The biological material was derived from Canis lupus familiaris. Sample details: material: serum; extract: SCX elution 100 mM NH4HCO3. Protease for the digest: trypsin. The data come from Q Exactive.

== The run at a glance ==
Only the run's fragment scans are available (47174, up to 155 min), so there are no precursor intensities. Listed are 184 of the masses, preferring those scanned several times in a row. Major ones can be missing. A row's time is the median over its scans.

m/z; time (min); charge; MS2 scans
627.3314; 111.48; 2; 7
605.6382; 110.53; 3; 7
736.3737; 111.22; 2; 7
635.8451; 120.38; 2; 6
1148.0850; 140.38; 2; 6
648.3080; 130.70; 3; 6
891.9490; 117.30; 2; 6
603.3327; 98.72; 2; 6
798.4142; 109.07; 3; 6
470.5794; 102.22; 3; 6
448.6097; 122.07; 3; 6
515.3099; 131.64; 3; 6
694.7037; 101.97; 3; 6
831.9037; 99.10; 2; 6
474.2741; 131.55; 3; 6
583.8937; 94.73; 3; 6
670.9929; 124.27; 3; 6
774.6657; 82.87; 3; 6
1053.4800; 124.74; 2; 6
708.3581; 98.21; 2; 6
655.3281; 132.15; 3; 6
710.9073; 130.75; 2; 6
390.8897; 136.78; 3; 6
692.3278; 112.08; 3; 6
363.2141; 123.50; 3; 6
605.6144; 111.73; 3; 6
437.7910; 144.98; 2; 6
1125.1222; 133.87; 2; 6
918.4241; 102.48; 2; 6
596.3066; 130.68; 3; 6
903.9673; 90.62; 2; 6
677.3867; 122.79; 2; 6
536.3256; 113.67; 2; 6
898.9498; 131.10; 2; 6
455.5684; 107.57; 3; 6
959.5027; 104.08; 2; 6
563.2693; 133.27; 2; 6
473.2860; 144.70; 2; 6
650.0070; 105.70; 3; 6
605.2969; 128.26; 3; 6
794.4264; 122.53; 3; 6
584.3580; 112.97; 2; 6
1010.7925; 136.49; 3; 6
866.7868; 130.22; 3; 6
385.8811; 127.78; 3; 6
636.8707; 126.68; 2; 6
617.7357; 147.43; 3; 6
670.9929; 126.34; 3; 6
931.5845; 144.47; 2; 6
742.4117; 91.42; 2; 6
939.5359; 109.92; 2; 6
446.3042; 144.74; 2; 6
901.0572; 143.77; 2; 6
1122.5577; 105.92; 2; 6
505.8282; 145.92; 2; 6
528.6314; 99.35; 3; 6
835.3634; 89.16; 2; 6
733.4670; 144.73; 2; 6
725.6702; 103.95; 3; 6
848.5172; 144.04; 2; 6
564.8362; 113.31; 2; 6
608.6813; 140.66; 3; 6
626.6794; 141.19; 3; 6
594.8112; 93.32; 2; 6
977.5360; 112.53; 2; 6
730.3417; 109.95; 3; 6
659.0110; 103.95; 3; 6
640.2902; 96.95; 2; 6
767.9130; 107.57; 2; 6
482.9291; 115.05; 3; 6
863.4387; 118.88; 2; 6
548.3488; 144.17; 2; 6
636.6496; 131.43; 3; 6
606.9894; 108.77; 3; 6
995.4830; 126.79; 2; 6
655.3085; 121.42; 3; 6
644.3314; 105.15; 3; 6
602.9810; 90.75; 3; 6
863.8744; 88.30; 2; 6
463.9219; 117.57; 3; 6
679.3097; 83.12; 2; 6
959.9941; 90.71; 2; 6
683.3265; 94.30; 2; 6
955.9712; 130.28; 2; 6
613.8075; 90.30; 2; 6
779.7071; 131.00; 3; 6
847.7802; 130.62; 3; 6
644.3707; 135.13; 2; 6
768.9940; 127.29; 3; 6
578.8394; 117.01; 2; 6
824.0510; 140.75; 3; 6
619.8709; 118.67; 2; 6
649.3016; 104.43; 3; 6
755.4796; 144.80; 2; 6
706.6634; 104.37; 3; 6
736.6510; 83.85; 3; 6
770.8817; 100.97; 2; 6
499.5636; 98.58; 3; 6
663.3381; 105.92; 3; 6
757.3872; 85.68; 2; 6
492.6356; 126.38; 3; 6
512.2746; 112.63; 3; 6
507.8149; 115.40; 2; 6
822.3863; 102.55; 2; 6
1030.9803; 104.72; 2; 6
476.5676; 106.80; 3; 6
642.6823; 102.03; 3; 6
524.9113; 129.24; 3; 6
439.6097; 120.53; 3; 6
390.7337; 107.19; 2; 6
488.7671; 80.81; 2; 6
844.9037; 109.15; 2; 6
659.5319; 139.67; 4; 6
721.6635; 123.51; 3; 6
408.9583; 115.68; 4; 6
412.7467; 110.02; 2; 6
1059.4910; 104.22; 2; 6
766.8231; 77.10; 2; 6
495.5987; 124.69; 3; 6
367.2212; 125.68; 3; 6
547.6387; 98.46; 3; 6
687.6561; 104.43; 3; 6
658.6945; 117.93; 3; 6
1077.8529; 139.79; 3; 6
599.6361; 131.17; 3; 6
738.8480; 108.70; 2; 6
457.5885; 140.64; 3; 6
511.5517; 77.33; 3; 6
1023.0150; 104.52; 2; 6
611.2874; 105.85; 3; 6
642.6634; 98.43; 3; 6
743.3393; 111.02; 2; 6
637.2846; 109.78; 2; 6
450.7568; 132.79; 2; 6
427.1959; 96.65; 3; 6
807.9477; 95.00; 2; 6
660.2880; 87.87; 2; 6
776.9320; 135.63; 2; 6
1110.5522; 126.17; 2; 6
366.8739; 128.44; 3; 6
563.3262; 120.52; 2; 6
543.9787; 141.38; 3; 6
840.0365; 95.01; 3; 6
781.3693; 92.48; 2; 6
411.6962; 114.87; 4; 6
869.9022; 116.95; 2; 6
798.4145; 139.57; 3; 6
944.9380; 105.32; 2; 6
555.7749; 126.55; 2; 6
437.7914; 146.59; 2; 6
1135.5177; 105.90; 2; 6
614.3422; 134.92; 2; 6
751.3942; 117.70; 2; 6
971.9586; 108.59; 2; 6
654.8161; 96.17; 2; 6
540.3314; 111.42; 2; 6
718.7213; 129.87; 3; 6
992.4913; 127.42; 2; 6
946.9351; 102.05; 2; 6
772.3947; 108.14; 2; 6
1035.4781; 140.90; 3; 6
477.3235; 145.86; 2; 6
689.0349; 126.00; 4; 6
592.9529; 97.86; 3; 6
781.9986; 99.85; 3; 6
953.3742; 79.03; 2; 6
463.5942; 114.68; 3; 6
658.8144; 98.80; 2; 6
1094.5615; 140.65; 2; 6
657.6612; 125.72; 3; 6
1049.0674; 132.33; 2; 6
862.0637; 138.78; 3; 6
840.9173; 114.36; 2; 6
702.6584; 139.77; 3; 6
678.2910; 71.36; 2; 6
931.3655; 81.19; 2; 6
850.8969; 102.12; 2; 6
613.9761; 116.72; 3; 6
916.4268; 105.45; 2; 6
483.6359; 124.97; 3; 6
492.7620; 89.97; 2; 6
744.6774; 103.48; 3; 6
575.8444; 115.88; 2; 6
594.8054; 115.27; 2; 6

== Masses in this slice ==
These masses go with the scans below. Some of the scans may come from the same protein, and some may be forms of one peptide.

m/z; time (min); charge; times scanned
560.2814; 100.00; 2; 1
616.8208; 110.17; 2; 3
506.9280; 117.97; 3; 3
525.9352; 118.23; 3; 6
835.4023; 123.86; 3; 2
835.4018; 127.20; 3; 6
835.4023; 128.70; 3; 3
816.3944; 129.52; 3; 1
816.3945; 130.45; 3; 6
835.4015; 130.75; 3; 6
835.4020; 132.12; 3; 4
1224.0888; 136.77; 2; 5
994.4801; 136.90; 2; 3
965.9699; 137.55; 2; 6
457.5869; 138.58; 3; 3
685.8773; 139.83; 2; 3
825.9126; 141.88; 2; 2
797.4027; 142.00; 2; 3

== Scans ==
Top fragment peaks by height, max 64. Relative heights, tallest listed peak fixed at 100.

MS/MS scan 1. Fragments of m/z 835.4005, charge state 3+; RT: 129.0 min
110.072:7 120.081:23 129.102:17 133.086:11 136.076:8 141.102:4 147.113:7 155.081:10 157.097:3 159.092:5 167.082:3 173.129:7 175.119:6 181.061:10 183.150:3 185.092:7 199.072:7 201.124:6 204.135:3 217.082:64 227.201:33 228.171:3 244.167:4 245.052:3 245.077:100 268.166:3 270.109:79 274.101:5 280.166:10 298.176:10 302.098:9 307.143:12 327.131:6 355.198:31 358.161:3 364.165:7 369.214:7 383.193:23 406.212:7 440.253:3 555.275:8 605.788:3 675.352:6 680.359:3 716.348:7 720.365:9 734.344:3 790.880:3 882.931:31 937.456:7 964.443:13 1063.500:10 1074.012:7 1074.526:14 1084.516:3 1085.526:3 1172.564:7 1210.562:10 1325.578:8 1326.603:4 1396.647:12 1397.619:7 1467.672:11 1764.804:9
ID: DELPGDLPSLAADFVEDKE[+57.0215]VC[+57.0215]K, weak, 50% / DELPGDLPSLAADFVEDK[+57.0215]EVC[+57.0215]K, very weak, 20%
Labelled peaks, assuming the first:
110.072 7 none
120.081 23 Imm-F
129.102 17 y1-H2O
133.086 11 none
136.076 8 none
141.102 4 none
147.113 7 y1
155.081 10 int. PG
157.097 3 int. PS-CO
159.092 5 none
167.082 3 int. PS-H2O
173.129 7 int. SL-CO
175.119 6 none
181.061 10 none
183.150 3 none
185.092 7 int. PS
199.072 7 none
201.124 6 int. SL
204.135 3 none
217.082 64 a2
227.201 33 none
228.171 3 none
244.167 4 none
245.052 3 none
245.077 100 b2
268.166 3 int. LPG
270.109 79 int. PGD
274.101 5 none
280.166 10 int. LPS-H2O
298.176 10 int. LPS
302.098 9 none
307.143 12 y2
327.131 6 none
355.198 31 none
358.161 3 b3
364.165 7 none
369.214 7 int. PSLA
383.193 23 int. LPGD
406.212 7 y3
440.253 3 none
555.275 8 int. PSLAAD
605.788 3 y9^2
675.352 6 none
680.359 3 none
716.348 7 y19^3
720.365 9 y5
734.344 3 y12^2
790.880 3 y13^2
882.931 31 y15^2
937.456 7 none
964.443 13 y7
1063.500 10 y8
1074.012 7 y19^2
1074.526 14 none
1084.516 3 none
1085.526 3 none
1172.564 7 none
1210.562 10 y9
1325.578 8 y10
1326.603 4 none
1396.647 12 y11
1397.619 7 none
1467.672 11 y12
1764.804 9 none

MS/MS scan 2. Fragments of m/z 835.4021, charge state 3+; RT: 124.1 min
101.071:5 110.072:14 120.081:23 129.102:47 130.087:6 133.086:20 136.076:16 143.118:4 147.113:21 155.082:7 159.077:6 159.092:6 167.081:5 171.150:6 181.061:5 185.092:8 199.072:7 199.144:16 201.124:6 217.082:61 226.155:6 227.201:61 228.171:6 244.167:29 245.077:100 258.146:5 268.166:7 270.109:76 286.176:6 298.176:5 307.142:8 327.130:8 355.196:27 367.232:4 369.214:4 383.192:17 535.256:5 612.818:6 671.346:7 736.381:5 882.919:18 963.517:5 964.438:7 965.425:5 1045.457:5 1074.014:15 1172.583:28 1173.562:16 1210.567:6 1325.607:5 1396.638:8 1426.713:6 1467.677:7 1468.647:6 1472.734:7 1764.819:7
ID: DELPGDLPSLAADFVE[+57.0215]DKEVC[+57.0215]K, very weak, 35% / DELPGDLPSLAADFVED[+57.0215]KEVC[+57.0215]K, very weak, 25% / DELPGDLPSLAADFVEDK[+57.0215]EVC[+57.0215]K, very weak, 10%
Labelled peaks, assuming the first:
101.071 5 none
110.072 14 none
120.081 23 Imm-F
129.102 47 y1-H2O
130.087 6 y1-NH3
133.086 20 none
136.076 16 none
143.118 4 none
147.113 21 y1
155.082 7 none
159.077 6 none
159.092 6 none
167.081 5 none
171.150 6 none
181.061 5 none
185.092 8 none
199.072 7 none
199.144 16 none
201.124 6 none
217.082 61 a2
226.155 6 none
227.201 61 none
228.171 6 none
244.167 29 none
245.077 100 b2
258.146 5 none
268.166 7 int. LPG
270.109 76 int. PGD
286.176 6 none
298.176 5 int. LPS
307.142 8 y2
327.130 8 none
355.196 27 none
367.232 4 none
369.214 4 int. PSLA
383.192 17 int. LPGD
535.256 5 y4
612.818 6 none
671.346 7 none
736.381 5 none
882.919 18 y15^2
963.517 5 none
964.438 7 y7
965.425 5 none
1045.457 5 none
1074.014 15 y19^2
1172.583 28 none
1173.562 16 none
1210.567 6 y9
1325.607 5 y10
1396.638 8 y11
1426.713 6 none
1467.677 7 y12
1468.647 6 none
1472.734 7 none
1764.819 7 y15

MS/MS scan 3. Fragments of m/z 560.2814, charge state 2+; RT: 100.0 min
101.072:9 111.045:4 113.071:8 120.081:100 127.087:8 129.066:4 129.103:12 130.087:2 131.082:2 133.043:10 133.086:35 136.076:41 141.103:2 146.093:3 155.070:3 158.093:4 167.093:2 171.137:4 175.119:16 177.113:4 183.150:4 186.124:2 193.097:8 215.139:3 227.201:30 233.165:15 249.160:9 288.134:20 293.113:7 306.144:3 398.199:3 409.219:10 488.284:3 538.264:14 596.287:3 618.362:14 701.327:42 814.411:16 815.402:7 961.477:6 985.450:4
ID: GTFLYEYAR, strong, 90%
Labelled peaks:
101.072 9 none
111.045 4 none
113.071 8 none
120.081 100 Imm-F
127.087 8 none
129.066 4 none
129.103 12 none
130.087 2 none
131.082 2 a2
133.043 10 none
133.086 35 none
136.076 41 Imm-Y
141.103 2 none
146.093 3 none
155.070 3 none
158.093 4 y1-NH3
167.093 2 none
171.137 4 none
175.119 16 y1
177.113 4 none
183.150 4 none
186.124 2 none
193.097 8 none
215.139 3 none
227.201 30 none
233.165 15 none
249.160 9 none
288.134 20 b3-H2O
293.113 7 int. YE
306.144 3 b3
398.199 3 none
409.219 10 y3
488.284 3 none
538.264 14 y4
596.287 3 none
618.362 14 none
701.327 42 y5
814.411 16 y6
815.402 7 none
961.477 6 y7
985.450 4 none

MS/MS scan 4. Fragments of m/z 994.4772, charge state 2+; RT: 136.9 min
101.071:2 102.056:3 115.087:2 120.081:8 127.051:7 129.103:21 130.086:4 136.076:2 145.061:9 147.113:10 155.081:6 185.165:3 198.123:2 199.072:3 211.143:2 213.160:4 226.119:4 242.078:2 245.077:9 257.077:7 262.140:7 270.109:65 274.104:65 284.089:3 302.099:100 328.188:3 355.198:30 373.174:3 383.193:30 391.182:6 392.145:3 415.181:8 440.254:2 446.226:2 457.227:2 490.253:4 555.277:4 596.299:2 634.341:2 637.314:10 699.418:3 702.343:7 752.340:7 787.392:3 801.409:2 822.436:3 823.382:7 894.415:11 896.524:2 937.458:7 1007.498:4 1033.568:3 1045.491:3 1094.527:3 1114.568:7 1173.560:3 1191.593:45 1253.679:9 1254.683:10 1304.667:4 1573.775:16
ID: [+57.0215]-DELPGDLPSLAADFVEDK, very weak, 30% / DE[+57.0215]LPGDLPSLAADFVEDK, very weak, 25% / D[+57.0215]ELPGDLPSLAADFVEDK, very weak, 15%
Labelled peaks, assuming the first:
101.071 2 none
102.056 3 Imm-E
115.087 2 none
120.081 8 Imm-F
127.051 7 none
129.103 21 y1-H2O
130.086 4 y1-NH3
136.076 2 none
145.061 9 a1
147.113 10 y1
155.081 6 int. PG
185.165 3 none
198.123 2 none
199.072 3 none
211.143 2 int. LP
213.160 4 none
226.119 4 none
242.078 2 none
245.077 9 int. ED
257.077 7 none
262.140 7 y2
270.109 65 int. PGD
274.104 65 a2
284.089 3 b2-H2O
302.099 100 b2
328.188 3 none
355.198 30 none
373.174 3 y3-H2O
383.193 30 int. LPGD
391.182 6 y3
392.145 3 none
415.181 8 b3
440.254 2 none
446.226 2 none
457.227 2 none
490.253 4 y4
555.277 4 int. PSLAAD
596.299 2 y11^2
634.341 2 none
637.314 10 y5
699.418 3 none
702.343 7 none
752.340 7 y6
787.392 3 y15^2
801.409 2 none
822.436 3 none
823.382 7 y7
894.415 11 b8
896.524 2 none
937.458 7 none
1007.498 4 y9
1033.568 3 none
1045.491 3 none
1094.527 3 b10
1114.568 7 none
1173.560 3 y11-H2O
1191.593 45 y11
1253.679 9 none
1254.683 10 none
1304.667 4 y12
1573.775 16 y15

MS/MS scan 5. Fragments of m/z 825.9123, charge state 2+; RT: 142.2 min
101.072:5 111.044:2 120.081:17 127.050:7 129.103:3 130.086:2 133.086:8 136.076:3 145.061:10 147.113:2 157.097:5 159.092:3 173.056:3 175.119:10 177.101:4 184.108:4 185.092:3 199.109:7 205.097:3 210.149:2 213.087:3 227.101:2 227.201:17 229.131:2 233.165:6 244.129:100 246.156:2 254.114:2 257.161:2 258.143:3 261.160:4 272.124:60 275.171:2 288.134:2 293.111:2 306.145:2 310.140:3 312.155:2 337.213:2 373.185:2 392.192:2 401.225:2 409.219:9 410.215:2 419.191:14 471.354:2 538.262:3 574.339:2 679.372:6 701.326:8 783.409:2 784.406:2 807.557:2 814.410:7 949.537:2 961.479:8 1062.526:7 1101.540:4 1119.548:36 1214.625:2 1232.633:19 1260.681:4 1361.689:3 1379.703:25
Compared with scan 3, this peptide measures about 531.26 Da heavier. Recurring here: that scan's y1, y3, y4, y5, y6 and y7.
ID: [+57.0215]-DVFLGTFLYEYAR, weak, 60% / D[+57.0215]VFLGTFLYEYAR, very weak, 25%
Labelled peaks, assuming the first:
101.072 5 none
111.044 2 none
120.081 17 Imm-F
127.050 7 none
129.103 3 none
130.086 2 none
133.086 8 none
136.076 3 Imm-Y
145.061 10 a1
147.113 2 none
157.097 5 none
159.092 3 none
173.056 3 b1
175.119 10 y1
177.101 4 none
184.108 4 none
185.092 3 none
199.109 7 none
205.097 3 none
210.149 2 none
213.087 3 none
227.101 2 none
227.201 17 none
229.131 2 y2-NH3
233.165 6 int. FL-CO
244.129 100 a2
246.156 2 y2
254.114 2 b2-H2O
257.161 2 none
258.143 3 none
261.160 4 int. FL
272.124 60 b2
275.171 2 none
288.134 2 int. GTF-H2O
293.111 2 int. YE
306.145 2 int. GTF
310.140 3 none
312.155 2 none
337.213 2 none
373.185 2 none
392.192 2 y3-NH3
401.225 2 none
409.219 9 y3
410.215 2 none
419.191 14 b3
471.354 2 none
538.262 3 y4
574.339 2 none
679.372 6 none
701.326 8 y5
783.409 2 none
784.406 2 none
807.557 2 none
814.410 7 y6
949.537 2 none
961.479 8 y7
1062.526 7 y8
1101.540 4 y9-H2O
1119.548 36 y9
1214.625 2 y10-H2O
1232.633 19 y10
1260.681 4 none
1361.689 3 y11-H2O
1379.703 25 y11

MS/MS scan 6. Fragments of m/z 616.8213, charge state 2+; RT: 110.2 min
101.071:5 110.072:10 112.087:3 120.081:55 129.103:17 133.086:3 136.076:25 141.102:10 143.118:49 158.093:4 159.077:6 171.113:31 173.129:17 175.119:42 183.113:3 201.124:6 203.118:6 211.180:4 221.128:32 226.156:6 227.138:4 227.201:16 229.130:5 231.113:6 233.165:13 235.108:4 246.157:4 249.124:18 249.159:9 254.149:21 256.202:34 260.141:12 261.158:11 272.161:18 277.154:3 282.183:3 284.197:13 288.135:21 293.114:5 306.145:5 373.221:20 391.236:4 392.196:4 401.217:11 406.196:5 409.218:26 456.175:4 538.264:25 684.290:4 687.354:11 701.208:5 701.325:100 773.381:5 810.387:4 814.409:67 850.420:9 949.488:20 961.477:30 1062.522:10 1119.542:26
Relative to scan 3, this peptide measures about 113.08 Da heavier. Shared peaks include scan 3's y1, y3, y4, y5, y6 and y7.
ID: LGTFLYEYAR, very strong, 99%
Labelled peaks:
101.071 5 none
110.072 10 none
112.087 3 Imm-R-NH3
120.081 55 Imm-F
129.103 17 none
133.086 3 none
136.076 25 Imm-Y
141.102 10 none
143.118 49 a2
158.093 4 y1-NH3
159.077 6 int. GT
171.113 31 b2
173.129 17 none
175.119 42 y1
183.113 3 none
201.124 6 none
203.118 6 none
211.180 4 none
221.128 32 int. TF-CO
226.156 6 none
227.138 4 none
227.201 16 none
229.130 5 y2-NH3
231.113 6 int. TF-H2O
233.165 13 int. FL-CO
235.108 4 int. YA
246.157 4 y2
249.124 18 int. TF
249.159 9 int. LY-CO
254.149 21 b3-H2O
256.202 34 none
260.141 12 none
261.158 11 int. FL
272.161 18 b3
277.154 3 int. LY
282.183 3 none
284.197 13 none
288.135 21 int. GTF-H2O
293.114 5 int. YE
306.145 5 int. GTF
373.221 20 none
391.236 4 none
392.196 4 y3-NH3
401.217 11 b4-H2O
406.196 5 int. LYE
409.218 26 y3
456.175 4 int. YEY
538.264 25 y4
684.290 4 none
687.354 11 none
701.208 5 none
701.325 100 y5
773.381 5 none
810.387 4 none
814.409 67 y6
850.420 9 none
949.488 20 none
961.477 30 y7
1062.522 10 y8
1119.542 26 y9

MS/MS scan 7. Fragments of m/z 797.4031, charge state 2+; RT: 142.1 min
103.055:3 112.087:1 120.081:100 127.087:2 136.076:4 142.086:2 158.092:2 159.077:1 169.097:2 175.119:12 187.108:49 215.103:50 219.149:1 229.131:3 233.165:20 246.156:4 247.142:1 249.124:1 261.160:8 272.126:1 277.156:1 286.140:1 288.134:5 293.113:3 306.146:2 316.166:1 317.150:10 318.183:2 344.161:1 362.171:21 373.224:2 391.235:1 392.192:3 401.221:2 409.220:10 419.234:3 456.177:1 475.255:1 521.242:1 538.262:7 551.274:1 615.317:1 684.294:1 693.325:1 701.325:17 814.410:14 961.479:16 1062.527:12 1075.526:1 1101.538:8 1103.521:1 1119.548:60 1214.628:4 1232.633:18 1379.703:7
Against scan 6, the neutral mass is about 361.16 Da heavier. Shared peaks include scan 6's y2, y3, y4, y5, y6, y7, y8 and y9.
ID: DVFLGTFLYEYAR, very strong, 99%
Labelled peaks:
103.055 3 none
112.087 1 Imm-R-NH3
120.081 100 Imm-F
127.087 2 none
136.076 4 Imm-Y
142.086 2 none
158.092 2 y1-NH3
159.077 1 int. GT
169.097 2 none
175.119 12 y1
187.108 49 a2
215.103 50 b2
219.149 1 int. VF-CO
229.131 3 y2-NH3
233.165 20 int. FL-CO
246.156 4 y2
247.142 1 int. VF
249.124 1 int. TF
261.160 8 int. FL
272.126 1 none
277.156 1 int. LY
286.140 1 none
288.134 5 int. GTF-H2O
293.113 3 int. YE
306.146 2 int. GTF
316.166 1 none
317.150 10 none
318.183 2 int. FLG
344.161 1 b3-H2O
362.171 21 b3
373.224 2 none
391.235 1 none
392.192 3 y3-NH3
401.221 2 none
409.220 10 y3
419.234 3 none
456.177 1 int. YEY
475.255 1 b4
521.242 1 none
538.262 7 y4
551.274 1 y9-H2O^2
615.317 1 b6-H2O
684.294 1 y5-NH3
693.325 1 none
701.325 17 y5
814.410 14 y6
961.479 16 y7
1062.527 12 y8
1075.526 1 none
1101.538 8 y9-H2O
1103.521 1 none
1119.548 60 y9
1214.628 4 y10-H2O
1232.633 18 y10
1379.703 7 y11

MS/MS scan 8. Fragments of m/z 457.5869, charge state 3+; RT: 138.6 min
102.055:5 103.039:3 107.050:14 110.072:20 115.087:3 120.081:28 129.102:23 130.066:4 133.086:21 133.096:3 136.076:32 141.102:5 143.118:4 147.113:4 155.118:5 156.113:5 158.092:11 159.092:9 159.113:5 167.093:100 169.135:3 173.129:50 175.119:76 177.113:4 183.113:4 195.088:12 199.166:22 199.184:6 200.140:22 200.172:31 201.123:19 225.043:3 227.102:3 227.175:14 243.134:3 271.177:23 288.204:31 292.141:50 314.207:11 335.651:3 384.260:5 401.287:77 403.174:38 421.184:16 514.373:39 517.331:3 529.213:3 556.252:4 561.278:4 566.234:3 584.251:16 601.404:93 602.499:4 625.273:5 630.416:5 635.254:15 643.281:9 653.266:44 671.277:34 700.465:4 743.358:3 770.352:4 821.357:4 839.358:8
ID: H[+57.0215]PEYSVSLLLR, moderate, 65% / [+57.0215]-HPEYSVSLLLR, very weak, 25%
Labelled peaks, assuming the first:
102.055 5 Imm-E
103.039 3 none
107.050 14 none
110.072 20 Imm-H
115.087 3 none
120.081 28 none
129.102 23 none
130.066 4 none
133.086 21 none
133.096 3 none
136.076 32 Imm-Y
141.102 5 none
143.118 4 none
147.113 4 none
155.118 5 none
156.113 5 none
158.092 11 y1-NH3
159.092 9 none
159.113 5 none
167.093 100 a1
169.135 3 none
173.129 50 int. SL-CO
175.119 76 y1
177.113 4 none
183.113 4 int. SL-H2O
195.088 12 none
199.166 22 none
199.184 6 none
200.140 22 none
200.172 31 none
201.123 19 int. SL
225.043 3 none
227.102 3 int. PE
227.175 14 int. LL
243.134 3 none
271.177 23 y2-NH3
288.204 31 y2
292.141 50 b2
314.207 11 int. SLL
335.651 3 none
384.260 5 y3-NH3
401.287 77 y3
403.174 38 b3-H2O
421.184 16 b3
514.373 39 y4
517.331 3 none
529.213 3 none
556.252 4 a4
561.278 4 none
566.234 3 b4-H2O
584.251 16 b4
601.404 93 y5
602.499 4 none
625.273 5 none
630.416 5 none
635.254 15 none
643.281 9 a5
653.266 44 b5-H2O
671.277 34 b5
700.465 4 none
743.358 3 none
770.352 4 b6
821.357 4 none
839.358 8 none

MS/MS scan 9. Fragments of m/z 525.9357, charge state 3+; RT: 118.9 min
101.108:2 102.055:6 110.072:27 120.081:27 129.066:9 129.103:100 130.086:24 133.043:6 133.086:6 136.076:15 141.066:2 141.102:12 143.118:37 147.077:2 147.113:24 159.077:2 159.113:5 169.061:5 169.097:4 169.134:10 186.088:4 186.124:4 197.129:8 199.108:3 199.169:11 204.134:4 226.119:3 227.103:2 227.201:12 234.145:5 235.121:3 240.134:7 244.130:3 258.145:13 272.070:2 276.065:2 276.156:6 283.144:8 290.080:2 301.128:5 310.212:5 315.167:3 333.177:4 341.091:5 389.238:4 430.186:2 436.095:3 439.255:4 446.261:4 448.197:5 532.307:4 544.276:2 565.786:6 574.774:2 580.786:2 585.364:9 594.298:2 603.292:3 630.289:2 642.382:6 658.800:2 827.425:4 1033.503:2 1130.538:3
ID: [+57.0215]-LKEC[+57.0215]C[+57.0215]DKPVLEK, very weak, 25% / LKEC[+57.0215]C[+57.0215]DKPVLE[+57.0215]K, very weak, 10%
Labelled peaks, assuming the first:
101.108 2 Imm-K
102.055 6 Imm-E
110.072 27 none
120.081 27 none
129.066 9 none
129.103 100 y1-H2O
130.086 24 y1-NH3
133.043 6 Imm-C(cam)
133.086 6 none
136.076 15 none
141.066 2 none
141.102 12 b2-H2O^2
143.118 37 a1
147.077 2 none
147.113 24 y1
159.077 2 none
159.113 5 none
169.061 5 none
169.097 4 none
169.134 10 none
186.088 4 none
186.124 4 none
197.129 8 none
199.108 3 none
199.169 11 none
204.134 4 none
226.119 3 none
227.103 2 none
227.201 12 none
234.145 5 none
235.121 3 none
240.134 7 none
244.130 3 none
258.145 13 y2-H2O
272.070 2 none
276.065 2 none
276.156 6 y2
283.144 8 none
290.080 2 none
301.128 5 none
310.212 5 int. PVL
315.167 3 none
333.177 4 none
341.091 5 none
389.238 4 y3
430.186 2 none
436.095 3 int. C[+57.0215]C[+57.0215]D
439.255 4 int. PVLE
446.261 4 none
448.197 5 none
532.307 4 none
544.276 2 none
565.786 6 none
574.774 2 y9^2
580.786 2 none
585.364 9 y5
594.298 2 none
603.292 3 none
630.289 2 y10-H2O^2
642.382 6 none
658.800 2 none
827.425 4 none
1033.503 2 none
1130.538 3 y9-H2O

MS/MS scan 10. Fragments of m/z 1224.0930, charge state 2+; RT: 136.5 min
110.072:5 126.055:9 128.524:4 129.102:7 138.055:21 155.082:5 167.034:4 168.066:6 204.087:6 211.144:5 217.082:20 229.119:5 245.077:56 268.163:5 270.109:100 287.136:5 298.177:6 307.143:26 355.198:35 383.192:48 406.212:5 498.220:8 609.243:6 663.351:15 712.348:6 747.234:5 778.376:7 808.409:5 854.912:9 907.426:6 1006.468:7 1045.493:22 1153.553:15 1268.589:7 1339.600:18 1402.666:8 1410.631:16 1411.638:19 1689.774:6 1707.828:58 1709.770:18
ID: DELPGDLPSLAADFVEDKEVC[+57.0215]K, very strong, 99%
Labelled peaks:
110.072 5 none
126.055 9 none
128.524 4 none
129.102 7 y1-H2O
138.055 21 none
155.082 5 int. PG
167.034 4 none
168.066 6 none
204.087 6 none
211.144 5 int. LP
217.082 20 a2
229.119 5 int. DL
245.077 56 b2
268.163 5 int. LPG
270.109 100 int. PGD
287.136 5 none
298.177 6 int. LPS
307.143 26 y2
355.198 35 none
383.192 48 int. LPGD
406.212 5 y3
498.220 8 none
609.243 6 b6-H2O
663.351 15 y5
712.348 6 none
747.234 5 none
778.376 7 y6
808.409 5 none
854.912 9 none
907.426 6 y7
1006.468 7 none
1045.493 22 y19^2
1153.553 15 y9
1268.589 7 y10
1339.600 18 y11
1402.666 8 none
1410.631 16 none
1411.638 19 none
1689.774 6 none
1707.828 58 y15
1709.770 18 none

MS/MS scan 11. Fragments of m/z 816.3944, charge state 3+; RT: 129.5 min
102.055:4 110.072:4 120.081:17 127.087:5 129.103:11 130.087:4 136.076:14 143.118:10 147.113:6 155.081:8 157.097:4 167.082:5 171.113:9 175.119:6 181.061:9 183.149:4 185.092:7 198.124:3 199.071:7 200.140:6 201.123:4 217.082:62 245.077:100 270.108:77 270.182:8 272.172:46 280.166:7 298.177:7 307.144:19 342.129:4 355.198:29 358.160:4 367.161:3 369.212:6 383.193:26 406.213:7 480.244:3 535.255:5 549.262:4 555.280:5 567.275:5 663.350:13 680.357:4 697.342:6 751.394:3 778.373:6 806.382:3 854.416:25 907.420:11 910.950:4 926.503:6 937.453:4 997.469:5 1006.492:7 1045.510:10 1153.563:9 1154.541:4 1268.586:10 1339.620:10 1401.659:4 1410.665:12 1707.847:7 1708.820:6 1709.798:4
The same neutral mass as scan 10, in a different charge state, but 7 min earlier. Shared peaks include that scan's y3, y5, y6, y7, y9, y10, y11 and y19^2.
ID: DELPGDLPSLAADFVEDKEVC[+57.0215]K, very strong, 99%
Labelled peaks:
102.055 4 Imm-E
110.072 4 none
120.081 17 Imm-F
127.087 5 int. PG-CO
129.103 11 y1-H2O
130.087 4 y1-NH3
136.076 14 none
143.118 10 none
147.113 6 y1
155.081 8 int. PG
157.097 4 int. PS-CO
167.082 5 int. PS-H2O
171.113 9 none
175.119 6 none
181.061 9 none
183.149 4 none
185.092 7 int. PS
198.124 3 none
199.071 7 none
200.140 6 none
201.123 4 int. SL
217.082 62 a2
245.077 100 b2
270.108 77 int. PGD
270.182 8 none
272.172 46 none
280.166 7 int. LPS-H2O
298.177 7 int. LPS
307.144 19 y2
342.129 4 none
355.198 29 none
358.160 4 b3
367.161 3 none
369.212 6 int. PSLA
383.193 26 int. LPGD
406.213 7 y3
480.244 3 int. PGDLP
535.255 5 y4
549.262 4 none
555.280 5 int. PSLAAD
567.275 5 int. PGDLPS
663.350 13 y5
680.357 4 none
697.342 6 y19^3
751.394 3 none
778.373 6 y6
806.382 3 none
854.416 25 y15^2
907.420 11 y7
910.950 4 y16^2
926.503 6 none
937.453 4 none
997.469 5 none
1006.492 7 y8
1045.510 10 y19^2
1153.563 9 y9
1154.541 4 none
1268.586 10 y10
1339.620 10 y11
1401.659 4 none
1410.665 12 y12
1707.847 7 none
1708.820 6 none
1709.798 4 none

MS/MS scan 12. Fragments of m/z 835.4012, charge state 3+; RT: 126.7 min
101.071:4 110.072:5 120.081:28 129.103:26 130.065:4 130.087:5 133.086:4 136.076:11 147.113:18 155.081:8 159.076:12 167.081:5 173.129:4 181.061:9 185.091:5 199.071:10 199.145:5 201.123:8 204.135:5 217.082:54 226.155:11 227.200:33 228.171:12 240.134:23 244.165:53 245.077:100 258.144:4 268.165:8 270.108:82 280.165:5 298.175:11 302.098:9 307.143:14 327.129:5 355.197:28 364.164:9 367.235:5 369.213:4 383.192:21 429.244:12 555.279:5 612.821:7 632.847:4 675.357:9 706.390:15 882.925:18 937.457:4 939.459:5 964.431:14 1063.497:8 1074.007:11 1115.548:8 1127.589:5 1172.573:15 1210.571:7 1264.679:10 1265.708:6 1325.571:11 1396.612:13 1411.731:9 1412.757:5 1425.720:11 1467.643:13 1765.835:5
ID: DELPGDLPSLAADFVE[+57.0215]DKEVC[+57.0215]K, very weak, 15% / DELPGDLPSLAADFVEDKE[+57.0215]VC[+57.0215]K, very weak, 10% / DELPGDLPSLAADFVED[+57.0215]KEVC[+57.0215]K, very weak, 10%
Labelled peaks, assuming the first:
101.071 4 none
110.072 5 none
120.081 28 Imm-F
129.103 26 y1-H2O
130.065 4 none
130.087 5 y1-NH3
133.086 4 none
136.076 11 none
147.113 18 y1
155.081 8 none
159.076 12 none
167.081 5 none
173.129 4 none
181.061 9 none
185.091 5 none
199.071 10 none
199.145 5 none
201.123 8 none
204.135 5 none
217.082 54 a2
226.155 11 none
227.200 33 none
228.171 12 none
240.134 23 none
244.165 53 none
245.077 100 b2
258.144 4 none
268.165 8 int. LPG
270.108 82 int. PGD
280.165 5 int. LPS-H2O
298.175 11 int. LPS
302.098 9 none
307.143 14 y2
327.129 5 none
355.197 28 none
364.164 9 none
367.235 5 none
369.213 4 int. PSLA
383.192 21 int. LPGD
429.244 12 none
555.279 5 int. PSLAAD
612.821 7 none
632.847 4 none
675.357 9 none
706.390 15 none
882.925 18 y15^2
937.457 4 none
939.459 5 y16^2
964.431 14 y7
1063.497 8 y8
1074.007 11 y19^2
1115.548 8 none
1127.589 5 none
1172.573 15 none
1210.571 7 y9
1264.679 10 none
1265.708 6 none
1325.571 11 y10
1396.612 13 y11
1411.731 9 none
1412.757 5 none
1425.720 11 none
1467.643 13 y12
1765.835 5 none

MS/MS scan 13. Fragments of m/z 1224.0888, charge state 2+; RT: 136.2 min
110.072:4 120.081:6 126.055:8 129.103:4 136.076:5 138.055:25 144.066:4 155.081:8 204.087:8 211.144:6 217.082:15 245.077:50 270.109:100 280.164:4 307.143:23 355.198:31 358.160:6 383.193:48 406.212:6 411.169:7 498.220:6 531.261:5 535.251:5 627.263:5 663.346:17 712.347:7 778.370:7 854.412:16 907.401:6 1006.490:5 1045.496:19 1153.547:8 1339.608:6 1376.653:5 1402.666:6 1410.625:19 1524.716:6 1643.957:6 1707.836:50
Same neutral mass as scan 11, at another charge, but 7 min later. Recurring here: that scan's y5, y6, y7, y8, y9, y11, y15^2 and y19^2.
ID: DELPGDLPSLAADFVEDKEVC[+57.0215]K, very strong, 99%
Labelled peaks:
110.072 4 none
120.081 6 Imm-F
126.055 8 none
129.103 4 y1-H2O
136.076 5 none
138.055 25 none
144.066 4 none
155.081 8 int. PG
204.087 8 none
211.144 6 int. LP
217.082 15 a2
245.077 50 b2
270.109 100 int. PGD
280.164 4 none
307.143 23 y2
355.198 31 none
358.160 6 b3
383.193 48 int. LPGD
406.212 6 y3
411.169 7 none
498.220 6 none
531.261 5 none
535.251 5 y4
627.263 5 b6
663.346 17 y5
712.347 7 none
778.370 7 y6
854.412 16 y15^2
907.401 6 y7
1006.490 5 y8
1045.496 19 y19^2
1153.547 8 y9
1339.608 6 y11
1376.653 5 none
1402.666 6 none
1410.625 19 y12
1524.716 6 none
1643.957 6 none
1707.836 50 y15

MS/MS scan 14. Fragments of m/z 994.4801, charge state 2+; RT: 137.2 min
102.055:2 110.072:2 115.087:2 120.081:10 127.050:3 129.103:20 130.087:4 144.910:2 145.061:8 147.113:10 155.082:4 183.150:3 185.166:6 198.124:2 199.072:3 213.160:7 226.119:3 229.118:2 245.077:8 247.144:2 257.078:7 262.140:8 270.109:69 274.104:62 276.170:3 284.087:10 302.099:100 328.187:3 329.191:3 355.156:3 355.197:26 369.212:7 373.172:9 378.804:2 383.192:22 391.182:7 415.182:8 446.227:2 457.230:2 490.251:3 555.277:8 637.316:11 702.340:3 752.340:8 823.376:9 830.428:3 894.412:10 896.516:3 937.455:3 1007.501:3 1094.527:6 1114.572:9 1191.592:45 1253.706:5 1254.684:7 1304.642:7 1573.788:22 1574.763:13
ID: [+57.0215]-DELPGDLPSLAADFVEDK, very weak, 30% / DE[+57.0215]LPGDLPSLAADFVEDK, very weak, 25% / D[+57.0215]ELPGDLPSLAADFVEDK, very weak, 15%
Labelled peaks, assuming the first:
102.055 2 Imm-E
110.072 2 none
115.087 2 none
120.081 10 Imm-F
127.050 3 none
129.103 20 y1-H2O
130.087 4 y1-NH3
144.910 2 none
145.061 8 a1
147.113 10 y1
155.082 4 int. PG
183.150 3 none
185.166 6 none
198.124 2 none
199.072 3 none
213.160 7 none
226.119 3 none
229.118 2 int. DL
245.077 8 int. ED
247.144 2 int. FV
257.078 7 none
262.140 8 y2
270.109 69 int. PGD
274.104 62 a2
276.170 3 none
284.087 10 b2-H2O
302.099 100 b2
328.187 3 none
329.191 3 none
355.156 3 none
355.197 26 none
369.212 7 int. PSLA
373.172 9 y3-H2O
378.804 2 none
383.192 22 int. LPGD
391.182 7 y3
415.182 8 b3
446.227 2 none
457.230 2 none
490.251 3 y4
555.277 8 int. PSLAAD
637.316 11 y5
702.340 3 none
752.340 8 y6
823.376 9 y7
830.428 3 none
894.412 10 b8
896.516 3 none
937.455 3 none
1007.501 3 y9
1094.527 6 b10
1114.572 9 none
1191.592 45 y11
1253.706 5 none
1254.684 7 none
1304.642 7 none
1573.788 22 y15
1574.763 13 none

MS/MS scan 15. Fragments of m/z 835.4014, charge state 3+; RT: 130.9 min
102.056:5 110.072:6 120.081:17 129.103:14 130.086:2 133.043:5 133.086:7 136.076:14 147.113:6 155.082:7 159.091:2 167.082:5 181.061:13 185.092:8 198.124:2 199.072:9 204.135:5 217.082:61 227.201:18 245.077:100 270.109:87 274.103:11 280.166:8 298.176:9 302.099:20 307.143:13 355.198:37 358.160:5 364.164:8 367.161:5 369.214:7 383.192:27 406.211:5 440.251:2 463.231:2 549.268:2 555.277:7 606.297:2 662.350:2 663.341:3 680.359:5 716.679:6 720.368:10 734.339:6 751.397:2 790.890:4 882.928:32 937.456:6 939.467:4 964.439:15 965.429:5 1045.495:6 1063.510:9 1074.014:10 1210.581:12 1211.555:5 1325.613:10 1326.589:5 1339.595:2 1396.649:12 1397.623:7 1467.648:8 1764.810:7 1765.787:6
ID: DELPGDLPSLAADFVEDKE[+57.0215]VC[+57.0215]K, weak, 40% / DELPGDLPSLAADFVEDK[+57.0215]EVC[+57.0215]K, very weak, 15% / DELPGDLPSLAADFVE[+57.0215]DKEVC[+57.0215]K, very weak, 10% / DELPGDLPSLAADFVED[+57.0215]KEVC[+57.0215]K, very weak, 5%
Labelled peaks, assuming the first:
102.056 5 Imm-E
110.072 6 none
120.081 17 Imm-F
129.103 14 y1-H2O
130.086 2 y1-NH3
133.043 5 Imm-C(cam)
133.086 7 none
136.076 14 none
147.113 6 y1
155.082 7 int. PG
159.091 2 none
167.082 5 int. PS-H2O
181.061 13 none
185.092 8 int. PS
198.124 2 none
199.072 9 none
204.135 5 none
217.082 61 a2
227.201 18 none
245.077 100 b2
270.109 87 int. PGD
274.103 11 none
280.166 8 int. LPS-H2O
298.176 9 int. LPS
302.099 20 none
307.143 13 y2
355.198 37 none
358.160 5 b3
364.164 8 none
367.161 5 none
369.214 7 int. PSLA
383.192 27 int. LPGD
406.211 5 y3
440.251 2 int. PSLAA
463.231 2 none
549.268 2 none
555.277 7 int. PSLAAD
606.297 2 none
662.350 2 none
663.341 3 none
680.359 5 none
716.679 6 none
720.368 10 y5
734.339 6 y12^2
751.397 2 none
790.890 4 y13^2
882.928 32 y15^2
937.456 6 none
939.467 4 y16^2
964.439 15 y7
965.429 5 none
1045.495 6 y8-H2O
1063.510 9 y8
1074.014 10 y19^2
1210.581 12 y9
1211.555 5 none
1325.613 10 y10
1326.589 5 none
1339.595 2 none
1396.649 12 y11
1397.623 7 none
1467.648 8 none
1764.810 7 none
1765.787 6 none

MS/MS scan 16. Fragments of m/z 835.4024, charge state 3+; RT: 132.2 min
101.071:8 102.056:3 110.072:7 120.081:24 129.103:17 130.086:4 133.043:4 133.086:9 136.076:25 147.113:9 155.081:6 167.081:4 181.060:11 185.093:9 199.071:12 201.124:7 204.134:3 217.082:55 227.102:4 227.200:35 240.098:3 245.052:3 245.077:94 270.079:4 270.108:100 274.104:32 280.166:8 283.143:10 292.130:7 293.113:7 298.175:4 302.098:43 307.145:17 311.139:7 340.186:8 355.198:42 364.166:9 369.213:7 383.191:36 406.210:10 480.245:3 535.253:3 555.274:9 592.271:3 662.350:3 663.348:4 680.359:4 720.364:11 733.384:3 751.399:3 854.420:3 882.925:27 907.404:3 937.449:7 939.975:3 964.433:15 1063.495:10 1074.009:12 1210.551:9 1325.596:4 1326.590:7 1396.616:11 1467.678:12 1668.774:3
ID: DELPGDLPSLAADFVEDKE[+57.0215]VC[+57.0215]K, very weak, 35% / DELPGDLPSLAADFVE[+57.0215]DKEVC[+57.0215]K, very weak, 15% / DELPGDLPSLAADFVEDK[+57.0215]EVC[+57.0215]K, very weak, 10% / DELPGDLPSLAADFVED[+57.0215]KEVC[+57.0215]K, very weak, 10%
Labelled peaks, assuming the first:
101.071 8 none
102.056 3 Imm-E
110.072 7 none
120.081 24 Imm-F
129.103 17 y1-H2O
130.086 4 y1-NH3
133.043 4 Imm-C(cam)
133.086 9 none
136.076 25 none
147.113 9 y1
155.081 6 none
167.081 4 none
181.060 11 none
185.093 9 none
199.071 12 none
201.124 7 none
204.134 3 none
217.082 55 a2
227.102 4 none
227.200 35 none
240.098 3 none
245.052 3 none
245.077 94 b2
270.079 4 none
270.108 100 int. PGD
274.104 32 none
280.166 8 int. LPS-H2O
283.143 10 none
292.130 7 none
293.113 7 none
298.175 4 int. LPS
302.098 43 none
307.145 17 y2
311.139 7 none
340.186 8 int. ELP
355.198 42 none
364.166 9 none
369.213 7 int. PSLA
383.191 36 int. LPGD
406.210 10 y3
480.245 3 int. PGDLP
535.253 3 none
555.274 9 int. PSLAAD
592.271 3 y4
662.350 3 none
663.348 4 none
680.359 4 none
720.364 11 y5
733.384 3 none
751.399 3 none
854.420 3 none
882.925 27 y15^2
907.404 3 none
937.449 7 none
939.975 3 none
964.433 15 y7
1063.495 10 y8
1074.009 12 y19^2
1210.551 9 y9
1325.596 4 y10
1326.590 7 none
1396.616 11 y11
1467.678 12 y12
1668.774 3 none

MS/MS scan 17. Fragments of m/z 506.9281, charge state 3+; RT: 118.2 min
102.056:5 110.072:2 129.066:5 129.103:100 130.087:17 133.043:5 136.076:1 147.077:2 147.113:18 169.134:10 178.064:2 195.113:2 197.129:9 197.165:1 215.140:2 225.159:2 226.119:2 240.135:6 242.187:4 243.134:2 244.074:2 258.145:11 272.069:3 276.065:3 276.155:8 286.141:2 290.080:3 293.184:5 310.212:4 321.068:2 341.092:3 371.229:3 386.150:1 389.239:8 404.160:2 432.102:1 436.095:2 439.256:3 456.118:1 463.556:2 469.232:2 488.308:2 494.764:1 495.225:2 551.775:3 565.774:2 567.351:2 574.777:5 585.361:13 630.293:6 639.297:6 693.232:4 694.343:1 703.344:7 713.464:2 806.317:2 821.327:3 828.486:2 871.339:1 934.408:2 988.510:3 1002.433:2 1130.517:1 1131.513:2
ID: LKEC[+57.0215]C[+57.0215]DKPVLEK, very strong, 99%
Labelled peaks:
102.056 5 Imm-E
110.072 2 none
129.066 5 none
129.103 100 y1-H2O
130.087 17 y1-NH3
133.043 5 Imm-C(cam)
136.076 1 none
147.077 2 none
147.113 18 y1
169.134 10 none
178.064 2 none
195.113 2 none
197.129 9 none
197.165 1 none
215.140 2 none
225.159 2 b2-NH3
226.119 2 none
240.135 6 none
242.187 4 b2
243.134 2 none
244.074 2 none
258.145 11 y2-H2O
272.069 3 none
276.065 3 none
276.155 8 y2
286.141 2 none
290.080 3 none
293.184 5 y5^2
310.212 4 int. PVL
321.068 2 none
341.092 3 none
371.229 3 b3
386.150 1 none
389.239 8 y3
404.160 2 int. C[+57.0215]DK
432.102 1 none
436.095 2 int. C[+57.0215]C[+57.0215]D
439.256 3 int. PVLE
456.118 1 none
463.556 2 none
469.232 2 y11^3
488.308 2 y4
494.764 1 y8^2
495.225 2 none
551.775 3 none
565.774 2 b9^2
567.351 2 y5-H2O
574.777 5 y9^2
585.361 13 y5
630.293 6 y10-H2O^2
639.297 6 y10^2
693.232 4 none
694.343 1 y11-H2O^2
703.344 7 y11^2
713.464 2 none
806.317 2 b6
821.327 3 none
828.486 2 y7
871.339 1 none
934.408 2 b7
988.510 3 y8
1002.433 2 none
1130.517 1 none
1131.513 2 y9-NH3

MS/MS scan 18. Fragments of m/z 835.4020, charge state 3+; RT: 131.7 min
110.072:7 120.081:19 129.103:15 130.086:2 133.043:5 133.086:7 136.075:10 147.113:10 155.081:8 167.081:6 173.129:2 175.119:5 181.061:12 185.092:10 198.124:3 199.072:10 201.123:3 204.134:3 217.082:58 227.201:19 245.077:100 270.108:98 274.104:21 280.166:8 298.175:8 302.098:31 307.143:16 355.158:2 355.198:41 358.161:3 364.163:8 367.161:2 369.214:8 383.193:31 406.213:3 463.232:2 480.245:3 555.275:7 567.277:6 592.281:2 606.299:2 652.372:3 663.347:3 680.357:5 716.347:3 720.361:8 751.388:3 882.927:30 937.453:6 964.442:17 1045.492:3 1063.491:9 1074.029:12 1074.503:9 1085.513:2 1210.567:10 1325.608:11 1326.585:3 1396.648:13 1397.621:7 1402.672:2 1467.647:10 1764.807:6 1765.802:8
Against scan 10, the neutral mass is about 57.01 Da heavier. The peaks in common include that scan's b2, y2 and y3. Shifted by that mass: that scan's y5 to 720.361, y7 to 964.442, y9 to 1210.567, y10 to 1325.608.
ID: DELPGDLPSLAADFVEDKE[+57.0215]VC[+57.0215]K, weak, 50% / DELPGDLPSLAADFVE[+57.0215]DKEVC[+57.0215]K, very weak, 10% / DELPGDLPSLAADFVED[+57.0215]KEVC[+57.0215]K, very weak, 5%
Labelled peaks, assuming the first:
110.072 7 none
120.081 19 Imm-F
129.103 15 y1-H2O
130.086 2 y1-NH3
133.043 5 Imm-C(cam)
133.086 7 none
136.075 10 none
147.113 10 y1
155.081 8 int. PG
167.081 6 int. PS-H2O
173.129 2 int. SL-CO
175.119 5 none
181.061 12 none
185.092 10 int. PS
198.124 3 none
199.072 10 none
201.123 3 int. SL
204.134 3 none
217.082 58 a2
227.201 19 none
245.077 100 b2
270.108 98 int. PGD
274.104 21 none
280.166 8 int. LPS-H2O
298.175 8 int. LPS
302.098 31 none
307.143 16 y2
355.158 2 none
355.198 41 none
358.161 3 b3
364.163 8 none
367.161 2 none
369.214 8 int. PSLA
383.193 31 int. LPGD
406.213 3 y3
463.232 2 none
480.245 3 int. PGDLP
555.275 7 int. PSLAAD
567.277 6 int. PGDLPS
592.281 2 y4
606.299 2 none
652.372 3 none
663.347 3 none
680.357 5 none
716.347 3 y19^3
720.361 8 y5
751.388 3 none
882.927 30 y15^2
937.453 6 none
964.442 17 y7
1045.492 3 y8-H2O
1063.491 9 none
1074.029 12 y19^2
1074.503 9 none
1085.513 2 none
1210.567 10 y9
1325.608 11 y10
1326.585 3 none
1396.648 13 y11
1397.621 7 none
1402.672 2 none
1467.647 10 none
1764.807 6 none
1765.802 8 none

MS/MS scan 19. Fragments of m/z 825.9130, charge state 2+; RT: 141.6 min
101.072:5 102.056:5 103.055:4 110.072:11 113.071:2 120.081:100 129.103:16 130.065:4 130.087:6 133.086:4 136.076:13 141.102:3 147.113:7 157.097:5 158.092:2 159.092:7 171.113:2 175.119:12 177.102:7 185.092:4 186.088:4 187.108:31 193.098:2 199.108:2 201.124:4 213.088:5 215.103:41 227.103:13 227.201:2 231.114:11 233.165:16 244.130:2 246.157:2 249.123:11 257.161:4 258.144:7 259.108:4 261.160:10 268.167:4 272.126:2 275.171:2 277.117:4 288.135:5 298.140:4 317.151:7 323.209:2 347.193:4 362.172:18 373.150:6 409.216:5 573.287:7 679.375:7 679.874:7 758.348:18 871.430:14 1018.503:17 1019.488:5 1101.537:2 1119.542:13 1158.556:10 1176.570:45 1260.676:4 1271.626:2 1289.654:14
Relative to scan 7, the neutral mass is about 57.02 Da heavier. Shared peaks include that scan's b2, b3, y1, y2 and y3. Moved by the same mass: scan 7's y5 to 758.348, y6 to 871.430, y7 to 1018.503, y8 to 1119.542, y9 to 1176.570.
ID: DVFLGTFLYE[+57.0215]YAR, moderate, 75%
Labelled peaks:
101.072 5 none
102.056 5 none
103.055 4 none
110.072 11 none
113.071 2 none
120.081 100 Imm-F
129.103 16 none
130.065 4 none
130.087 6 none
133.086 4 none
136.076 13 Imm-Y
141.102 3 none
147.113 7 none
157.097 5 none
158.092 2 y1-NH3
159.092 7 none
171.113 2 int. LG
175.119 12 y1
177.102 7 none
185.092 4 none
186.088 4 none
187.108 31 a2
193.098 2 none
199.108 2 none
201.124 4 none
213.088 5 none
215.103 41 b2
227.103 13 none
227.201 2 none
231.114 11 int. TF-H2O
233.165 16 int. FL-CO
244.130 2 none
246.157 2 y2
249.123 11 int. TF
257.161 4 none
258.144 7 none
259.108 4 none
261.160 10 int. FL
268.167 4 none
272.126 2 none
275.171 2 none
277.117 4 none
288.135 5 none
298.140 4 none
317.151 7 none
323.209 2 none
347.193 4 none
362.172 18 b3
373.150 6 none
409.216 5 y3
573.287 7 none
679.375 7 none
679.874 7 none
758.348 18 y5
871.430 14 y6
1018.503 17 y7
1019.488 5 none
1101.537 2 y8-H2O
1119.542 13 y8
1158.556 10 y9-H2O
1176.570 45 y9
1260.676 4 none
1271.626 2 none
1289.654 14 y10

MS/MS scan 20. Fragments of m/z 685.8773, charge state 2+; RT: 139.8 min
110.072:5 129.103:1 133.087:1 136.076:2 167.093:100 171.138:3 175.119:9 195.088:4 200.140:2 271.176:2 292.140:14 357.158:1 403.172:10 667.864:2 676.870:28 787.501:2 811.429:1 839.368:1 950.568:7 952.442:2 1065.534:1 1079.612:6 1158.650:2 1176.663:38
ID: H[+57.0215]PEYSVSLLLR, moderate, 70% / [+57.0215]-HPEYSVSLLLR, very weak, 15%
Labelled peaks, assuming the first:
110.072 5 Imm-H
129.103 1 none
133.087 1 none
136.076 2 Imm-Y
167.093 100 a1
171.138 3 none
175.119 9 y1
195.088 4 none
200.140 2 none
271.176 2 y2-NH3
292.140 14 b2
357.158 1 none
403.172 10 b3-H2O
667.864 2 none
676.870 28 precursor-H2O^2
787.501 2 y7
811.429 1 none
839.368 1 b7-H2O
950.568 7 y8
952.442 2 none
1065.534 1 b9-H2O
1079.612 6 y9
1158.650 2 y10-H2O
1176.663 38 y10

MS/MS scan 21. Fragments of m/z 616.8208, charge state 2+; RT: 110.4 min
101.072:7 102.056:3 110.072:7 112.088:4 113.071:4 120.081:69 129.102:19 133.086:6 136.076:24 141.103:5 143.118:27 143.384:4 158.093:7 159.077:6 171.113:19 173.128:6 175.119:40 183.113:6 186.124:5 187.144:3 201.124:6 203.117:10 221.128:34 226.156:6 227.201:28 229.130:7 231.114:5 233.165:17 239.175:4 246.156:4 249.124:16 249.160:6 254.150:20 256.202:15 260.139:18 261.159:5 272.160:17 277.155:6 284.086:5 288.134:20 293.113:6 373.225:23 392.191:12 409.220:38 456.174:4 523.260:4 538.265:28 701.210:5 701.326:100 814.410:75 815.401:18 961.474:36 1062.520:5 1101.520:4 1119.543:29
The same precursor as scan 6 and at about the same time. The peaks in common include that scan's y2, y3, y4, y5, y6, y7, y8 and y9.
ID: LGTFLYEYAR, very strong, 99%
Labelled peaks:
101.072 7 none
102.056 3 Imm-E
110.072 7 none
112.088 4 Imm-R-NH3
113.071 4 none
120.081 69 Imm-F
129.102 19 none
133.086 6 none
136.076 24 Imm-Y
141.103 5 none
143.118 27 a2
143.384 4 none
158.093 7 y1-NH3
159.077 6 int. GT
171.113 19 b2
173.128 6 none
175.119 40 y1
183.113 6 none
186.124 5 none
187.144 3 none
201.124 6 none
203.117 10 none
221.128 34 int. TF-CO
226.156 6 none
227.201 28 none
229.130 7 y2-NH3
231.114 5 int. TF-H2O
233.165 17 int. FL-CO
239.175 4 none
246.156 4 y2
249.124 16 int. TF
249.160 6 int. LY-CO
254.150 20 b3-H2O
256.202 15 none
260.139 18 none
261.159 5 int. FL
272.160 17 b3
277.155 6 int. LY
284.086 5 none
288.134 20 none
293.113 6 int. YE
373.225 23 none
392.191 12 y3-NH3
409.220 38 y3
456.174 4 int. YEY
523.260 4 none
538.265 28 y4
701.210 5 none
701.326 100 y5
814.410 75 y6
815.401 18 none
961.474 36 y7
1062.520 5 y8
1101.520 4 none
1119.543 29 y9

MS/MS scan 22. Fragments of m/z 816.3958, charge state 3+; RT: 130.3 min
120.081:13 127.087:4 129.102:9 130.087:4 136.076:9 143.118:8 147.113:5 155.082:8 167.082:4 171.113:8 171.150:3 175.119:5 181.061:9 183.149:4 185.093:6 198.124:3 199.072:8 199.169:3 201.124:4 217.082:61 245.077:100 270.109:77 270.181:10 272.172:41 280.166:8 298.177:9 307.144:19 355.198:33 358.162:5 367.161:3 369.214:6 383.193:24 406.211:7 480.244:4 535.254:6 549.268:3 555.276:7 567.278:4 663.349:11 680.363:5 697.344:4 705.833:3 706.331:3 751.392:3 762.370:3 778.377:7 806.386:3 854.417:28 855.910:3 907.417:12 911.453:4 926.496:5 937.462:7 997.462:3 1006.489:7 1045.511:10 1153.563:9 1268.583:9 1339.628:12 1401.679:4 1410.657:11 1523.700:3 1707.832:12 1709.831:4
Same neutral mass as scan 13, in a different charge state, but 6 min earlier. The peaks in common include scan 13's y6, y7, y8, y9, y11, y15, y15^2 and y19^2.
ID: DELPGDLPSLAADFVEDKEVC[+57.0215]K, very strong, 99%
Labelled peaks:
120.081 13 Imm-F
127.087 4 int. PG-CO
129.102 9 y1-H2O
130.087 4 y1-NH3
136.076 9 none
143.118 8 none
147.113 5 y1
155.082 8 int. PG
167.082 4 int. PS-H2O
171.113 8 none
171.150 3 none
175.119 5 none
181.061 9 none
183.149 4 none
185.093 6 int. PS
198.124 3 none
199.072 8 none
199.169 3 none
201.124 4 int. SL
217.082 61 a2
245.077 100 b2
270.109 77 int. PGD
270.181 10 none
272.172 41 none
280.166 8 int. LPS-H2O
298.177 9 int. LPS
307.144 19 y2
355.198 33 none
358.162 5 b3
367.161 3 none
369.214 6 int. PSLA
383.193 24 int. LPGD
406.211 7 y3
480.244 4 int. PGDLP
535.254 6 y4
549.268 3 none
555.276 7 int. PSLAAD
567.278 4 int. PGDLPS
663.349 11 y5
680.363 5 none
697.344 4 y19^3
705.833 3 y12^2
706.331 3 y12^2 isotope
751.392 3 none
762.370 3 y13^2
778.377 7 y6
806.386 3 none
854.417 28 y15^2
855.910 3 none
907.417 12 y7
911.453 4 none
926.496 5 none
937.462 7 none
997.462 3 none
1006.489 7 y8
1045.511 10 y19^2
1153.563 9 y9
1268.583 9 y10
1339.628 12 y11
1401.679 4 none
1410.657 11 y12
1523.700 3 none
1707.832 12 y15
1709.831 4 none

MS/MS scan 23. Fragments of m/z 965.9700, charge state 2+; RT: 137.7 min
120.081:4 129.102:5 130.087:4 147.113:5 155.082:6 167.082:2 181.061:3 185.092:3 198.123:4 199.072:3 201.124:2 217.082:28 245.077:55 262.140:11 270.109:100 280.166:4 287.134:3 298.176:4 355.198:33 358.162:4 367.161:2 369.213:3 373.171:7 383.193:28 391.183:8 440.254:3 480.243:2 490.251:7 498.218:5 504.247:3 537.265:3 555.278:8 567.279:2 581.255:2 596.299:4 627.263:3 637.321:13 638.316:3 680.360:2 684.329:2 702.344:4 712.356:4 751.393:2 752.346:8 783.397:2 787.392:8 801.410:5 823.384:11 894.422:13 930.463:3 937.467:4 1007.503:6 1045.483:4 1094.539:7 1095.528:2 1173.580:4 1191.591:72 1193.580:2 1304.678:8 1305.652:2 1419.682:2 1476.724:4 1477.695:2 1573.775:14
Compared with scan 11, this peptide measures about 516.24 Da lighter. The peaks in common include that scan's b2, b3 and y1. Moved by the same mass: that scan's y6 to 262.140 (y2 here), y7 to 391.183 (y3 here), y8 to 490.251 (y4 here), y9 to 637.321 (y5 here), y10 to 752.346 (y6 here).
ID: DELPGDLPSLAADFVEDK, very strong, 99%
Labelled peaks:
120.081 4 Imm-F
129.102 5 y1-H2O
130.087 4 y1-NH3
147.113 5 y1
155.082 6 int. PG
167.082 2 int. PS-H2O
181.061 3 none
185.092 3 int. PS
198.123 4 none
199.072 3 none
201.124 2 int. SL
217.082 28 a2
245.077 55 b2
262.140 11 y2
270.109 100 int. PGD
280.166 4 int. LPS-H2O
287.134 3 none
298.176 4 int. LPS
355.198 33 none
358.162 4 b3
367.161 2 none
369.213 3 int. PSLA
373.171 7 y3-H2O
383.193 28 int. LPGD
391.183 8 y3
440.254 3 int. PSLAA
480.243 2 int. PGDLP
490.251 7 y4
498.218 5 none
504.247 3 none
537.265 3 none
555.278 8 int. PSLAAD
567.279 2 int. PGDLPS
581.255 2 none
596.299 4 y11^2
627.263 3 b6
637.321 13 y5
638.316 3 none
680.360 2 none
684.329 2 none
702.344 4 none
712.356 4 none
751.393 2 none
752.346 8 y6
783.397 2 none
787.392 8 y15^2
801.410 5 none
823.384 11 y7
894.422 13 y8
930.463 3 none
937.467 4 none
1007.503 6 y9
1045.483 4 none
1094.539 7 y10
1095.528 2 none
1173.580 4 y11-H2O
1191.591 72 y11
1193.580 2 none
1304.678 8 y12
1305.652 2 none
1419.682 2 none
1476.724 4 y14
1477.695 2 none
1573.775 14 y15

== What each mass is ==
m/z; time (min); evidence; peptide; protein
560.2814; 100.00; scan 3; GTFLYEYAR; ALB
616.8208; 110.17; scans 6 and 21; LGTFLYEYAR; ALB
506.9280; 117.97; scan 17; LKEC[+57.0215]C[+57.0215]DKPVLEK; ALB
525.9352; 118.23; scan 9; [+57.0215]-LKEC[+57.0215]C[+57.0215]DKPVLEK (only a guess); ALB, if the peptide is right
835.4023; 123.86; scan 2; DELPGDLPSLAADFVE[+57.0215]DKEVC[+57.0215]K (only a guess); ALB, if the peptide is right
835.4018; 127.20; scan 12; DELPGDLPSLAADFVE[+57.0215]DKEVC[+57.0215]K (only a guess); ALB, if the peptide is right
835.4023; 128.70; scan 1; DELPGDLPSLAADFVEDKE[+57.0215]VC[+57.0215]K (uncertain); ALB, if the peptide is right
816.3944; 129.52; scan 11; DELPGDLPSLAADFVEDKEVC[+57.0215]K; ALB
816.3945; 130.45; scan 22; DELPGDLPSLAADFVEDKEVC[+57.0215]K; ALB
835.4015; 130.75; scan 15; DELPGDLPSLAADFVEDKE[+57.0215]VC[+57.0215]K (only a guess); ALB, if the peptide is right
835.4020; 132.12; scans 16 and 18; DELPGDLPSLAADFVEDKE[+57.0215]VC[+57.0215]K (uncertain); ALB, if the peptide is right
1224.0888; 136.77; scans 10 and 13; DELPGDLPSLAADFVEDKEVC[+57.0215]K; ALB
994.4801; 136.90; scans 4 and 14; [+57.0215]-DELPGDLPSLAADFVEDK (only a guess); ALB, if the peptide is right
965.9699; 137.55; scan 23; DELPGDLPSLAADFVEDK; ALB
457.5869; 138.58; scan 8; H[+57.0215]PEYSVSLLLR (site uncertain); ALB
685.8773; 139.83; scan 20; H[+57.0215]PEYSVSLLLR (site uncertain); ALB
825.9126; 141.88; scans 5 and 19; DVFLGTFLYE[+57.0215]YAR (uncertain); ALB, if the peptide is right
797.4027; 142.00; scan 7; DVFLGTFLYEYAR; ALB

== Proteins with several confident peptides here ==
- Scans 3, 5, 6, 7, 8, 10, 11, 13, 17, 20, 21, 22 and 23: 7 peptides of Albumin (ALB, P49822). These scans cover residues 299-310, 320-341, 348-360 and 362-372 of its 608 residues. Scans 1, 2, 4, 9, 12, 14, 15, 16, 18 and 19 may belong here too.